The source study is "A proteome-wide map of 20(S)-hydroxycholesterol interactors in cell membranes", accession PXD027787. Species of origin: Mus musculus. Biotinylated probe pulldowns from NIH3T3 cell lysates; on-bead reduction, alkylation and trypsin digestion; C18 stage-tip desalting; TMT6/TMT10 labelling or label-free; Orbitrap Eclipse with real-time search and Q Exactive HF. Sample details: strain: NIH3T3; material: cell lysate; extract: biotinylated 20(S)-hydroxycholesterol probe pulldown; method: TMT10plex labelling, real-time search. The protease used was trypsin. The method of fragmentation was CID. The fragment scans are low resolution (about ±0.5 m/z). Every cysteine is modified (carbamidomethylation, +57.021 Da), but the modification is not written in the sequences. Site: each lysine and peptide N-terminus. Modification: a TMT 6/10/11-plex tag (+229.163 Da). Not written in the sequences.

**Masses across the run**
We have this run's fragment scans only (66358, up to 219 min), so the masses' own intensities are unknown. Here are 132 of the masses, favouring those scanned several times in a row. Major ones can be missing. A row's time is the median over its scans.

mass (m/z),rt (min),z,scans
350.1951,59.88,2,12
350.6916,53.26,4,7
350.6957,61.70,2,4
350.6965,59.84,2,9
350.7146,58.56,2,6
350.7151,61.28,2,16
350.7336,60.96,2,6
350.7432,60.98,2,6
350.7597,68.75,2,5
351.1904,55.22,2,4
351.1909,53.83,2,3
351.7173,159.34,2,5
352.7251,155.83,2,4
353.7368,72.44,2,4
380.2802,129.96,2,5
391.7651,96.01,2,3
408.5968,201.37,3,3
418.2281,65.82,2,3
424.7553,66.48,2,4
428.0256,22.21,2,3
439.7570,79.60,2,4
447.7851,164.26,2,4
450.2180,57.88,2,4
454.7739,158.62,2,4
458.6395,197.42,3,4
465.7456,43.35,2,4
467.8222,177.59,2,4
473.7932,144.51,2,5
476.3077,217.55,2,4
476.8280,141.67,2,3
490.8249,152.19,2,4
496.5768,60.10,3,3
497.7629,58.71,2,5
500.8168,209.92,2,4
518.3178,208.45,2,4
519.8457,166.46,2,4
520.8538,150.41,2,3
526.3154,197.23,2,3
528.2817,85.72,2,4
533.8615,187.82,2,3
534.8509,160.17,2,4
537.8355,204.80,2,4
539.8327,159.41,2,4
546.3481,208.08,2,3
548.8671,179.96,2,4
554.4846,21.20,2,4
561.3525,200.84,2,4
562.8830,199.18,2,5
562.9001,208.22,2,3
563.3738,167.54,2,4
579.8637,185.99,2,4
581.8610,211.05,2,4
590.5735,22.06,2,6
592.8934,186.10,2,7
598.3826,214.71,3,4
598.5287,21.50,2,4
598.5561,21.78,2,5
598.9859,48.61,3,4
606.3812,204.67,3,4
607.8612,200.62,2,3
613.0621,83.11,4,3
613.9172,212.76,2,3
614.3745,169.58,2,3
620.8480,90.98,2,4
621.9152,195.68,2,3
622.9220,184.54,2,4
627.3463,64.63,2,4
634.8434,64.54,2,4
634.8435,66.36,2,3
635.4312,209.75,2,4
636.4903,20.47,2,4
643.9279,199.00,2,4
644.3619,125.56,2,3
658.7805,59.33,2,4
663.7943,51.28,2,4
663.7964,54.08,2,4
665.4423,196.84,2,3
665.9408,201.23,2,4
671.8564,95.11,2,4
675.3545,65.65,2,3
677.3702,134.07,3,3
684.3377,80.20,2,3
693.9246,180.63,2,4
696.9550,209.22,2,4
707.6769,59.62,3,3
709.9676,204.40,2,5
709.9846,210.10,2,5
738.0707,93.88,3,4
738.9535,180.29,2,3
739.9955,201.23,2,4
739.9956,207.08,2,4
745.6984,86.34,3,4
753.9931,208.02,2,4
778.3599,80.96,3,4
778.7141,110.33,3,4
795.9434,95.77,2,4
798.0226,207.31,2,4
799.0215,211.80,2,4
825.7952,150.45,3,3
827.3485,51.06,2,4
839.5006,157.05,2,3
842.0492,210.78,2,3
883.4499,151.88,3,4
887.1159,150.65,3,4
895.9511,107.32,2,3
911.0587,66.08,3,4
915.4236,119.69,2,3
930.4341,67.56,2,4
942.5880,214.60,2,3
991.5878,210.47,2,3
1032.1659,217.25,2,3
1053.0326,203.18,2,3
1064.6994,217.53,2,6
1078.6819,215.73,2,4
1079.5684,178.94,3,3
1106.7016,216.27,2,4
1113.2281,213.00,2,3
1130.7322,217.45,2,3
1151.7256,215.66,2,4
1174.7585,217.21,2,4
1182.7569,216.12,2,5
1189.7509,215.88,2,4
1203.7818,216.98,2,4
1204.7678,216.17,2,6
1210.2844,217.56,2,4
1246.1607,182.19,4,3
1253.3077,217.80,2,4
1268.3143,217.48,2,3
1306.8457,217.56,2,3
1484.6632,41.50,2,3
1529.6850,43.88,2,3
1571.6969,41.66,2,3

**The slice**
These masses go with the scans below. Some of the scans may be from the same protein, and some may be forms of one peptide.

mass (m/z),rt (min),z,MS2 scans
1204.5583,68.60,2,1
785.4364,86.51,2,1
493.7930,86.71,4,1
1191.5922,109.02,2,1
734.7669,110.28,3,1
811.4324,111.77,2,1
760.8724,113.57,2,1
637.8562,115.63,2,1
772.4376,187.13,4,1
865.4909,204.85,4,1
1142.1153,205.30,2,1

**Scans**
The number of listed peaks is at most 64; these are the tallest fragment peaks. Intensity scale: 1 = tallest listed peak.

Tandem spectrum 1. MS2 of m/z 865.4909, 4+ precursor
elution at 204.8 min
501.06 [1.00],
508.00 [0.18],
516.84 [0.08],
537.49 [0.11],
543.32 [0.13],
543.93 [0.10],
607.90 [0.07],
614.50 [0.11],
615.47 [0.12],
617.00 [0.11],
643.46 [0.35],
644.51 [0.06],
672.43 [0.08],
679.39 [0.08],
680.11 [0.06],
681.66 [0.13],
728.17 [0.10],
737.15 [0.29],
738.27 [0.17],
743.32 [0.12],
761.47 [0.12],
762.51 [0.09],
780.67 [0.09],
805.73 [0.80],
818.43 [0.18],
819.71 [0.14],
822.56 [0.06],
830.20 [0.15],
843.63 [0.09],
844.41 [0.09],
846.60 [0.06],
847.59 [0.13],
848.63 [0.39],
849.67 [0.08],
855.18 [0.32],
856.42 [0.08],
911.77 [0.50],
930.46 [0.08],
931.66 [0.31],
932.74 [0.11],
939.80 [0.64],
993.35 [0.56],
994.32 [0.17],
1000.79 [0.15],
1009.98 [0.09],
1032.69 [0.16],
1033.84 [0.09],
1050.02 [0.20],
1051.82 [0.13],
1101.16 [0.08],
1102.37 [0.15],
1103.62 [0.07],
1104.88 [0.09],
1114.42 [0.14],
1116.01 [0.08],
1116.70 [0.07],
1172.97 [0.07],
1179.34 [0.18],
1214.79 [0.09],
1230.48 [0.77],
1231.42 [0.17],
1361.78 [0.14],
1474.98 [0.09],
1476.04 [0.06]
Proposed sequence: AAELFGLTAEEIYLVHDELDKPLGK
Conf.: confident
From: Probable peptidyl-tRNA hydrolase (Ptrh1, Q8BW00)
Peaks accounted for: {"y5²⁺": 501.06, "b8²⁺": 516.84, "b4": 614.50, "b10²⁺": 617.00, "y4": 643.46, "y4 M+1": 644.51, "y8²⁺": 679.39, "b5": 761.47, "y10²⁺": 805.73, "b6": 818.43, "b13²⁺": 819.71, "y18³⁺": 843.63, "y11²⁺": 855.18, "y12²⁺": 911.77, "b7": 931.66, "b7 M+1": 932.74, "b21³⁺": 939.80, "y13²⁺": 993.35, "y5": 1000.79, "b8": 1032.69, "b8 M+1": 1033.84, "y14²⁺": 1050.02, "b17²⁺": 1051.82, "b9": 1103.62, "y15²⁺": 1114.42, "b19²⁺": 1172.97, "b20²⁺": 1230.48, "b11": 1361.78, "b12": 1474.98, "b12 M+1": 1476.04}

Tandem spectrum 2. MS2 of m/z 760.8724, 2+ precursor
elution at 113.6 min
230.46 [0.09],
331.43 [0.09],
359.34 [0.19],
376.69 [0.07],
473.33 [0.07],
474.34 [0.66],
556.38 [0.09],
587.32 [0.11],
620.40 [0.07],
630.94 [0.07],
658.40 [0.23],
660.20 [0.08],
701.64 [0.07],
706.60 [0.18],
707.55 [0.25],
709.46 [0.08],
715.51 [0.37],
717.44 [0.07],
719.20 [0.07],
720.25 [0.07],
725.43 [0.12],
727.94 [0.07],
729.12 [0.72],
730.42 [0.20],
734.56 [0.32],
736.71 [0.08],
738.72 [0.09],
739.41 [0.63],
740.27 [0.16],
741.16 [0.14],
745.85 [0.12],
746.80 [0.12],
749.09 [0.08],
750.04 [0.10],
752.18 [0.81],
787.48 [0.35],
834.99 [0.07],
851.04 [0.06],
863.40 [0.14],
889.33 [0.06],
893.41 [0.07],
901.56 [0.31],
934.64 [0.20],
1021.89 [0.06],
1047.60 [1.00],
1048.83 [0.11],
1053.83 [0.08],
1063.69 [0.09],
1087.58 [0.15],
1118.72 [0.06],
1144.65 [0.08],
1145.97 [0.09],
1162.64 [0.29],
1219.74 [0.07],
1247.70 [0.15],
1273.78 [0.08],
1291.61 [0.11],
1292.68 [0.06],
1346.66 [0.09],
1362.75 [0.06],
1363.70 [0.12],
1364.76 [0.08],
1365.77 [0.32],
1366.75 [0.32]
Proposed sequence: EDLAENWCVR
Conf.: confident
From: Chitobiosyldiphosphodolichol beta-mannosyltransferase (Alg1, Q921Q3)
Peaks accounted for: {"a1": 331.43, "b1": 359.34, "b2": 474.34, "b3": 587.32, "y4": 620.40, "b4": 658.40, "y5-NH3": 717.44, "y5": 734.56, "precursor-H2O²⁺": 752.18, "b5": 787.48, "y6": 863.40, "b6": 901.56, "y7": 934.64, "y8": 1047.60, "b7": 1087.58, "y9-H2O": 1144.65, "y9": 1162.64, "a8": 1219.74, "b8": 1247.70, "b9": 1346.66}

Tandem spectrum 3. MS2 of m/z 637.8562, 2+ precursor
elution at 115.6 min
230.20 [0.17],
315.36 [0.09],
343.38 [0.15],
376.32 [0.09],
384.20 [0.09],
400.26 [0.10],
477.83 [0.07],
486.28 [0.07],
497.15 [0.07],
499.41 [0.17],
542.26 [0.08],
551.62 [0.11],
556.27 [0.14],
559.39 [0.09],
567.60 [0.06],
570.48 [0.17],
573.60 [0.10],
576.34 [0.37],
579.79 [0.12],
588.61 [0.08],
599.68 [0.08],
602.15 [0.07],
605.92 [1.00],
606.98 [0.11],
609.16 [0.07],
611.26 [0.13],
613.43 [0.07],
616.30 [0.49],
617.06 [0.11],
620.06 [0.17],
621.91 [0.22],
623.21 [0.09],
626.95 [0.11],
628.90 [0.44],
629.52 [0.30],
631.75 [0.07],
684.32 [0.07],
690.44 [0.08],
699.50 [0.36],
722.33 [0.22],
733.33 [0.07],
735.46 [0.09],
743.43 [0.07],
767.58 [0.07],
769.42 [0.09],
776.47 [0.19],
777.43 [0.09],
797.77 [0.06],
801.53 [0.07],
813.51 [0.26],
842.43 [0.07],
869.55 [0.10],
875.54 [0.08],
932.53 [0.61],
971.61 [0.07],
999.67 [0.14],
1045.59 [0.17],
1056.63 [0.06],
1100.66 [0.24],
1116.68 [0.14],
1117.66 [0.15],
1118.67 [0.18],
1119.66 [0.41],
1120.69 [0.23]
Proposed sequence: LGVAENWTR
Conf.: confident
From: Probable peptidyl-tRNA hydrolase (Ptrh1, Q8BW00)
Peaks accounted for: {"a1": 315.36, "b1": 343.38, "b2": 400.26, "b3": 499.41, "b4": 570.48, "y4": 576.34, "precursor-H2O²⁺": 628.90, "b5": 699.50, "y6": 776.47, "y6 M+1": 777.43, "b6": 813.51, "y7": 875.54, "y8": 932.53, "a7": 971.61, "b7": 999.67, "b8": 1100.66}

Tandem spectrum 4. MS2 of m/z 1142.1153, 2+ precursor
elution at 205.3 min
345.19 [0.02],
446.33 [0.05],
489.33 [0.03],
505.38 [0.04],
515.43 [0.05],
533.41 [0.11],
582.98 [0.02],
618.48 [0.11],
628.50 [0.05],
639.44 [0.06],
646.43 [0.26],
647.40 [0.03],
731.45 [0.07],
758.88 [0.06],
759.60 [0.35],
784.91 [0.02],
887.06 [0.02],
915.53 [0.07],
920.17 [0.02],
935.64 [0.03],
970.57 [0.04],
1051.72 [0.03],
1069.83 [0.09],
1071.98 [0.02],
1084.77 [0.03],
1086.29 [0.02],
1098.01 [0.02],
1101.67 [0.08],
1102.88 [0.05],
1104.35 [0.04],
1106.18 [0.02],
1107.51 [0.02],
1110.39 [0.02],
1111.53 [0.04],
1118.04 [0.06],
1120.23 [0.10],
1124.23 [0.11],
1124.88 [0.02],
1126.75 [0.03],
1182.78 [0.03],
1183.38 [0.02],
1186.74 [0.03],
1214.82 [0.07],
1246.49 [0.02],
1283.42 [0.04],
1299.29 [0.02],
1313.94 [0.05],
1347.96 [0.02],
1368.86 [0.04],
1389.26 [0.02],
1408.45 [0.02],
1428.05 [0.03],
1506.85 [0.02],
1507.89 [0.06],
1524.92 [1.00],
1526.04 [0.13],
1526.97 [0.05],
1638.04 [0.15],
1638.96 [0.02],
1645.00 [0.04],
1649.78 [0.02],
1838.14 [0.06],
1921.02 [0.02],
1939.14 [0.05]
Proposed sequence: DTSLIPNVLWFEYTVTR
Conf.: confident
From: Dolichyldiphosphatase 1 (Dolpp1, Q9JMF7)
Peaks accounted for: {"b1": 345.19, "b2": 446.33, "a3": 505.38, "b3-H2O": 515.43, "b3": 533.41, "a4": 618.48, "b4-H2O": 628.50, "y5": 639.44, "b4": 646.43, "b4 M+1": 647.40, "b5": 759.60, "y7": 915.53, "b7": 970.57, "b8-H2O": 1051.72, "b8": 1069.83, "y8": 1101.67, "b9": 1182.78, "y9": 1214.82, "y10": 1313.94, "b10": 1368.86, "y12-H2O": 1506.85, "y12-NH3": 1507.89, "y12": 1524.92, "y12 M+1": 1526.04, "y13": 1638.04, "y13 M+1": 1638.96, "b12": 1645.00, "y15": 1838.14, "y16": 1939.14}

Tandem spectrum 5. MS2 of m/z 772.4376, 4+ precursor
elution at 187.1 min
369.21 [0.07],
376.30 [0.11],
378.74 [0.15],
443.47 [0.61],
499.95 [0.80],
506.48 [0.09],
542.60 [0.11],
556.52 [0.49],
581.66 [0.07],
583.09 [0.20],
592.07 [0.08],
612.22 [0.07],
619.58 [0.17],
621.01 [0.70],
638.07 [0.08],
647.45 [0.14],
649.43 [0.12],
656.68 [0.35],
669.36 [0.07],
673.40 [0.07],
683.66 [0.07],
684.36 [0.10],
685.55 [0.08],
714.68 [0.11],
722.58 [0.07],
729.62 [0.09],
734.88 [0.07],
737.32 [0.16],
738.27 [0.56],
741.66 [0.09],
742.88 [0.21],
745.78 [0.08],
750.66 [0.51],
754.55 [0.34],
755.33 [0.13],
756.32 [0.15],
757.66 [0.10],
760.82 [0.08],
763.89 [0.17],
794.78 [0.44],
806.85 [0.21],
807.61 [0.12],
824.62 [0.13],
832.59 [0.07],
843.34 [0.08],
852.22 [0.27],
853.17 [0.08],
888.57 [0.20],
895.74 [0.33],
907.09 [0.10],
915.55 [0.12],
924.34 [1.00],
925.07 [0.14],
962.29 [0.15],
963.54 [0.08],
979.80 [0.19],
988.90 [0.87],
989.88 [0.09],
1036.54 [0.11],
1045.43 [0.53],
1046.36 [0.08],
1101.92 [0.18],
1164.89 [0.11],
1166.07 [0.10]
Proposed sequence: LYLHELLEGSDIYFPEIVKPPR
Conf.: confident
From: Vacuolar ATPase assembly protein VMA12 (Vma12, Q5SYH2)
Peaks accounted for: {"y3": 369.21, "b4²⁺": 378.74, "b5²⁺": 443.47, "b6²⁺": 499.95, "b2": 506.48, "b7²⁺": 556.52, "y8²⁺": 583.09, "b3": 619.58, "b8²⁺": 621.01, "b9²⁺": 649.43, "y9²⁺": 656.68, "y17³⁺": 734.88, "y10²⁺ or b4-H2O": 738.27, "b11²⁺": 750.66, "b4": 756.32, "y11²⁺": 794.78, "b12²⁺": 806.85, "y12²⁺": 852.22, "b13²⁺": 888.57, "y13²⁺": 895.74, "b19³⁺": 907.09, "y14²⁺": 924.34, "b14²⁺": 962.29, "y15²⁺": 988.90, "y16²⁺": 1045.43, "y17²⁺": 1101.92, "y8": 1164.89}

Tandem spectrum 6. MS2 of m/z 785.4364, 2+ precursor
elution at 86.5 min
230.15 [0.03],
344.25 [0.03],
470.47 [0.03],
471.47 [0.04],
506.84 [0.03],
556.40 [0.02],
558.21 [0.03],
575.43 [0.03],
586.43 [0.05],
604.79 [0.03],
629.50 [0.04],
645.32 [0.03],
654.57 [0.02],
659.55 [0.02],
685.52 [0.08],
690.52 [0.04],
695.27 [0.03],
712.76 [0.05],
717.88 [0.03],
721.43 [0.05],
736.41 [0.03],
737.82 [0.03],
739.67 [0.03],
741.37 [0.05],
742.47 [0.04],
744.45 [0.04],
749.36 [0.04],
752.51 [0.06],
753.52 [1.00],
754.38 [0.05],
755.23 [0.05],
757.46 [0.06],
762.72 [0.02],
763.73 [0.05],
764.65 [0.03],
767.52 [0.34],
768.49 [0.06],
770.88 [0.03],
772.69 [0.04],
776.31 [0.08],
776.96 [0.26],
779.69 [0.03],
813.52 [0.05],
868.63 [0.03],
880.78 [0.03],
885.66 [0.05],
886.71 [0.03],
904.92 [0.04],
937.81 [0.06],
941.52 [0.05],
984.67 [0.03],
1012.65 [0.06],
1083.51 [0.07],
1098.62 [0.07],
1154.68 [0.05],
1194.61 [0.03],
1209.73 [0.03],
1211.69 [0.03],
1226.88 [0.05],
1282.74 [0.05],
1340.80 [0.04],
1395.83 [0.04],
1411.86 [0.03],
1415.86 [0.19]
Proposed sequence: NQNVQQAAAGALR
Conf.: confident
From: Plakophilin-1 (Pkp1, P97350)
Peaks accounted for: {"b1": 344.25, "b3": 586.43, "y7": 629.50, "b4": 685.52, "y8": 757.46, "b5": 813.52, "y9": 885.66, "y9 M+1": 886.71, "b6": 941.52, "b7": 1012.65, "y11": 1098.62, "b9": 1154.68, "b10-NH3": 1194.61, "y12-NH3": 1209.73, "b10": 1211.69, "b11": 1282.74, "b12": 1395.83}

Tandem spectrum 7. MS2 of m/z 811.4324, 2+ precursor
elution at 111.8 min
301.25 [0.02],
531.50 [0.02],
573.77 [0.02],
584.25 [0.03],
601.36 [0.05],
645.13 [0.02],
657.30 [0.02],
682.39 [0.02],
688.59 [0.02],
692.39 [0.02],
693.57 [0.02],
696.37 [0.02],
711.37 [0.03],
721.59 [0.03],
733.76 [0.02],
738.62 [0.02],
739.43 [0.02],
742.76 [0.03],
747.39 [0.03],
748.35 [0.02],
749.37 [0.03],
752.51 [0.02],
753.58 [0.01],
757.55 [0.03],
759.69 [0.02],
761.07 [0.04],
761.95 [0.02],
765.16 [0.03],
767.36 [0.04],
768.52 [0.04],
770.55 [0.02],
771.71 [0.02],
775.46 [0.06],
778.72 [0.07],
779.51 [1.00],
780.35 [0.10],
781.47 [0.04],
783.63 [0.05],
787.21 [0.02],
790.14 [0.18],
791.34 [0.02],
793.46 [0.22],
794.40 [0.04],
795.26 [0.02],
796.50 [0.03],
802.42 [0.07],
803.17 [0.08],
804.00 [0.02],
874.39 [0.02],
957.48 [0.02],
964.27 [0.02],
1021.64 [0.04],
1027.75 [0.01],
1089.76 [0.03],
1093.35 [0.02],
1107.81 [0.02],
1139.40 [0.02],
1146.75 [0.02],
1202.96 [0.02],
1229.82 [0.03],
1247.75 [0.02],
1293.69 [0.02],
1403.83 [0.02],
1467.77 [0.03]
Proposed sequence: VM[+15.9949]GNQVFPEVTR
Conf.: fairly confident
From: Plakophilin-1 (Pkp1, P97350)
Peaks accounted for: {"y5-NH3": 584.25, "y5": 601.36, "a5": 747.39, "b5-H2O": 757.55, "b5": 775.46, "precursor-H2O²⁺": 802.42, "y8-H2O": 957.48, "b7": 1021.64, "y9": 1089.76, "b9-H2O": 1229.82, "y11": 1293.69}

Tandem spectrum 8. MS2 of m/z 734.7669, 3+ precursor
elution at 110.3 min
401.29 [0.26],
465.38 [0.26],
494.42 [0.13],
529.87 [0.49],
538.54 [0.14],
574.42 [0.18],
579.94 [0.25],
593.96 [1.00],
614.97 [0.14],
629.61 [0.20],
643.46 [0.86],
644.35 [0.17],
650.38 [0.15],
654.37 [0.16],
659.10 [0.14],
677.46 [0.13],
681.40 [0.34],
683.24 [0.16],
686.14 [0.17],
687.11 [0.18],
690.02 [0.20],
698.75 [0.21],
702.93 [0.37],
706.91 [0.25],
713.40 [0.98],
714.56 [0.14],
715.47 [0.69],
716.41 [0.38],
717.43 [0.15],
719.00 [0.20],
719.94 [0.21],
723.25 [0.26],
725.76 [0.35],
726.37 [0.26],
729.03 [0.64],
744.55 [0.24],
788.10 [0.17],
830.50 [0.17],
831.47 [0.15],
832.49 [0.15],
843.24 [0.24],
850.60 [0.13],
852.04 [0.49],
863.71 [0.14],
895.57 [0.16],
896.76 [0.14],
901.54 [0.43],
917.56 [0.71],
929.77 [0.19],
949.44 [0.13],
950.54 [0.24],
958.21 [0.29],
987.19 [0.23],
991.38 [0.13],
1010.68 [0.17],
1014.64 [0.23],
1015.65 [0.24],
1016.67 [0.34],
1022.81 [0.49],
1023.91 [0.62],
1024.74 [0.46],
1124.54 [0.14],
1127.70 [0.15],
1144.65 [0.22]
Proposed sequence: KLTQEQVSDSQVLIR
Conf.: confident
From: ER membrane protein complex subunit 3 (Emc3, Q99KI3)
Peaks accounted for: {"y3": 401.29, "b4²⁺": 465.38, "b5²⁺": 529.87, "b6²⁺": 593.96, "b7²⁺": 643.46, "b8²⁺": 687.11, "y6": 715.47, "y6 M+1": 716.41, "precursor-H2O³⁺": 729.03, "b9²⁺": 744.55, "b10²⁺": 788.10, "y7": 830.50, "b11²⁺": 852.04, "b12²⁺": 901.54, "y8": 917.56, "b4": 929.77, "b13²⁺": 958.21, "b14²⁺": 1014.64, "y9": 1016.67, "y10": 1144.65}

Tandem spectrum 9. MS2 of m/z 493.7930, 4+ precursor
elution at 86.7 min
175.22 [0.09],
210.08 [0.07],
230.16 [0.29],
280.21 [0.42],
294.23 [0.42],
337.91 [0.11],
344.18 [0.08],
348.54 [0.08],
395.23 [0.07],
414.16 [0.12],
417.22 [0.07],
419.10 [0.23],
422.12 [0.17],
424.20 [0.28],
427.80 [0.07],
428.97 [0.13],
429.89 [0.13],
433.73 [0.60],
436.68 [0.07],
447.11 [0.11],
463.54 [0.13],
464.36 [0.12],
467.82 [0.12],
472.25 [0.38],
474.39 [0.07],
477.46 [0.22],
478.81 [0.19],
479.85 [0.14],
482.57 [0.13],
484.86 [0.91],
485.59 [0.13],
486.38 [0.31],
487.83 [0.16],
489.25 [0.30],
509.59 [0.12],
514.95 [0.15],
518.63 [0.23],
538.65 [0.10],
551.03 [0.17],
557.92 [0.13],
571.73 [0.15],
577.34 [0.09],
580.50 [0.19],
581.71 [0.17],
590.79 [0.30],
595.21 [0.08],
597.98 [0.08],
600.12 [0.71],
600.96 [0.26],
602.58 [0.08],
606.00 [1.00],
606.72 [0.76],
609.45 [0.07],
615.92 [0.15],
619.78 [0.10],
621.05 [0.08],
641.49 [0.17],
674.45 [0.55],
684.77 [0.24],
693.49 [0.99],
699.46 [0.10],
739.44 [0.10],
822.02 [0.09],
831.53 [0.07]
Proposed sequence: KPSSLGNRPSAPFR
Conf.: confident
From: G-protein coupled receptor family C group 5 member B (Gprc5b, Q923Z0)
Peaks accounted for: {"y1": 175.22, "b1²⁺": 294.23, "y6²⁺": 337.91, "b8³⁺": 433.73, "y4-H2O": 472.25, "b5²⁺": 486.38, "b6²⁺": 514.95, "y10²⁺": 557.92, "y5": 577.34, "b13³⁺": 600.12, "y6": 674.45, "y13²⁺": 693.49}

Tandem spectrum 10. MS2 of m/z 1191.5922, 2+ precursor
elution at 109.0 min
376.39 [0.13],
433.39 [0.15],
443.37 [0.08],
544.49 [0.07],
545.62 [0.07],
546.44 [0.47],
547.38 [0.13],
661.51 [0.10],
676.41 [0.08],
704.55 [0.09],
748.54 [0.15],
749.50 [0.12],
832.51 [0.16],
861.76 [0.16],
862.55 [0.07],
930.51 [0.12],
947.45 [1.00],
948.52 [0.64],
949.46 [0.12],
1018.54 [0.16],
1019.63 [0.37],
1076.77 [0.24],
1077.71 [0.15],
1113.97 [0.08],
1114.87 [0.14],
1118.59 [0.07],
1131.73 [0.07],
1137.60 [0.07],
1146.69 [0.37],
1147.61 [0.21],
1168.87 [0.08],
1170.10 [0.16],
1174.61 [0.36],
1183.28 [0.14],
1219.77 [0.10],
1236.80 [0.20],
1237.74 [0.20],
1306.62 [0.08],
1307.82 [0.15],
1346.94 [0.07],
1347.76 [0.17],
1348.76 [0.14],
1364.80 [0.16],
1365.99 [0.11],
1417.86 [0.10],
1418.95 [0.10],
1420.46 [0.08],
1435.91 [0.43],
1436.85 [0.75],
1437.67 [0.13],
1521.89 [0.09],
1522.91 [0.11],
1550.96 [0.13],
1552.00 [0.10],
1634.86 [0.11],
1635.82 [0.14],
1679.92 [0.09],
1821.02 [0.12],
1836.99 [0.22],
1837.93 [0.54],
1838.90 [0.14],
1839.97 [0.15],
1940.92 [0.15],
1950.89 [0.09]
Proposed sequence: NVTCQDAQCGGTLSDLGK
Conf.: confident
From: Vacuolar ATPase assembly protein VMA12 (Vma12, Q5SYH2)
Peaks accounted for: {"y1": 376.39, "y2": 433.39, "b2": 443.37, "b3": 544.49, "y3": 546.44, "y3 M+1": 547.38, "y4": 661.51, "a4": 676.41, "b4": 704.55, "y5": 748.54, "b5": 832.51, "y6": 861.76, "b6-NH3": 930.51, "b6": 947.45, "b6 M+1": 948.52, "b7": 1018.54, "y8": 1019.63, "y9": 1076.77, "y9 M+1": 1077.71, "a8": 1118.59, "b8": 1146.69, "b8 M+1": 1147.61, "y10-NH3": 1219.77, "y10": 1236.80, "b9": 1306.62, "y11-H2O": 1346.94, "y11-NH3": 1347.76, "y11-NH3 M+1": 1348.76, "y11": 1364.80, "y11 M+1": 1365.99, "y12-H2O": 1417.86, "b11": 1420.46, "y12": 1435.91, "b12": 1521.89, "b12 M+1": 1522.91, "y13": 1550.96, "y13 M+1": 1552.00, "b13": 1634.86, "y15-H2O": 1821.02, "b15": 1836.99}

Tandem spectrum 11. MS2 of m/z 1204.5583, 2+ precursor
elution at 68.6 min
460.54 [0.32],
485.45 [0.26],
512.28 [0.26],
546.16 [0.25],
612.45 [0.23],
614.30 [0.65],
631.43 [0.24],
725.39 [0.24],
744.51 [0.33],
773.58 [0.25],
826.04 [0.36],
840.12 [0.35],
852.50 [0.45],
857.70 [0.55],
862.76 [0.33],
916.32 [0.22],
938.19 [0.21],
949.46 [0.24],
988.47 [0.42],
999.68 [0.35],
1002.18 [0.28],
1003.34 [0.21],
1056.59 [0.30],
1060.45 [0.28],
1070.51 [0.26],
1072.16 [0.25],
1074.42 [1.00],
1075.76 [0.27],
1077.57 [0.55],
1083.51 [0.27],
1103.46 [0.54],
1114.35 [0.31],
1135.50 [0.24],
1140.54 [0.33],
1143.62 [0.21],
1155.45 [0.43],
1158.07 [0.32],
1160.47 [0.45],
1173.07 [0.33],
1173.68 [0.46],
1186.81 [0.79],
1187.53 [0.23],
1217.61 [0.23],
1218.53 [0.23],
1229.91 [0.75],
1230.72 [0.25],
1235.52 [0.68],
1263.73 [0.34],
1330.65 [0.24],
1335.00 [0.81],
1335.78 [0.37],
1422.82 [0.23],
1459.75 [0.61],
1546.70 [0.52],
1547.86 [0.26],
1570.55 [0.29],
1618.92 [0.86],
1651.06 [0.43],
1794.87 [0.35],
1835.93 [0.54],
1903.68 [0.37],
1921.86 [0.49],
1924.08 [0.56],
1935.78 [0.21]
Proposed sequence: EQSSEASETGVSENEENPVR via the M+1 peak
Conf.: fairly confident
From: Sister chromatid cohesion protein PDS5 homolog A (Pds5a, Q6A026)
Peaks accounted for: {"y4": 485.45, "a3": 546.16, "y5": 614.30, "y6-H2O": 725.39, "b5-NH3": 773.58, "y7": 857.70, "y9-NH3": 1056.59, "b8-NH3": 1060.45, "b8": 1077.57, "b9-H2O": 1160.47, "b10-H2O": 1217.61, "b10-NH3": 1218.53, "y11": 1229.91, "y11 M+1": 1230.72, "b10": 1235.52, "y12": 1330.65, "y13": 1459.75, "y14": 1546.70, "y14 M+1": 1547.86}

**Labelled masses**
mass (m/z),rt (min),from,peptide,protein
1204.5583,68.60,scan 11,EQSSEASETGVSENEENPVR via the M+1 peak,Pds5a
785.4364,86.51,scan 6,NQNVQQAAAGALR,Pkp1
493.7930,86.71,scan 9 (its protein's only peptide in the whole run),KPSSLGNRPSAPFR,Gprc5b (rests on one peptide)
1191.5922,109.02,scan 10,NVTCQDAQCGGTLSDLGK,Vma12
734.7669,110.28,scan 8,KLTQEQVSDSQVLIR,Emc3
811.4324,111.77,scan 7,VM[+15.9949]GNQVFPEVTR,Pkp1
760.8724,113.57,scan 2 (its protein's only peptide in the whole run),EDLAENWCVR,Alg1 (rests on one peptide)
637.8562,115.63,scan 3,LGVAENWTR,Ptrh1
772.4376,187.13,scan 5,LYLHELLEGSDIYFPEIVKPPR,Vma12
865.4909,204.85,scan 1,AAELFGLTAEEIYLVHDELDKPLGK,Ptrh1
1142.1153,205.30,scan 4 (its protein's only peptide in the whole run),DTSLIPNVLWFEYTVTR,Dolpp1 (rests on one peptide)

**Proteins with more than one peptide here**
- Scans 1 and 3: 2 peptides of Probable peptidyl-tRNA hydrolase (Ptrh1, Q8BW00). These scans cover residues 50-58 and 95-119 of its 204 residues.
- Scans 5 and 10: 2 peptides of Vacuolar ATPase assembly protein VMA12 (Vma12, Q5SYH2). These scans cover residues 74-95 and 121-138 of its 208 residues.
- Scans 6 and 7: 2 peptides of Plakophilin-1 (Pkp1, P97350). These scans cover residues 301-313 and 611-622 of its 728 residues.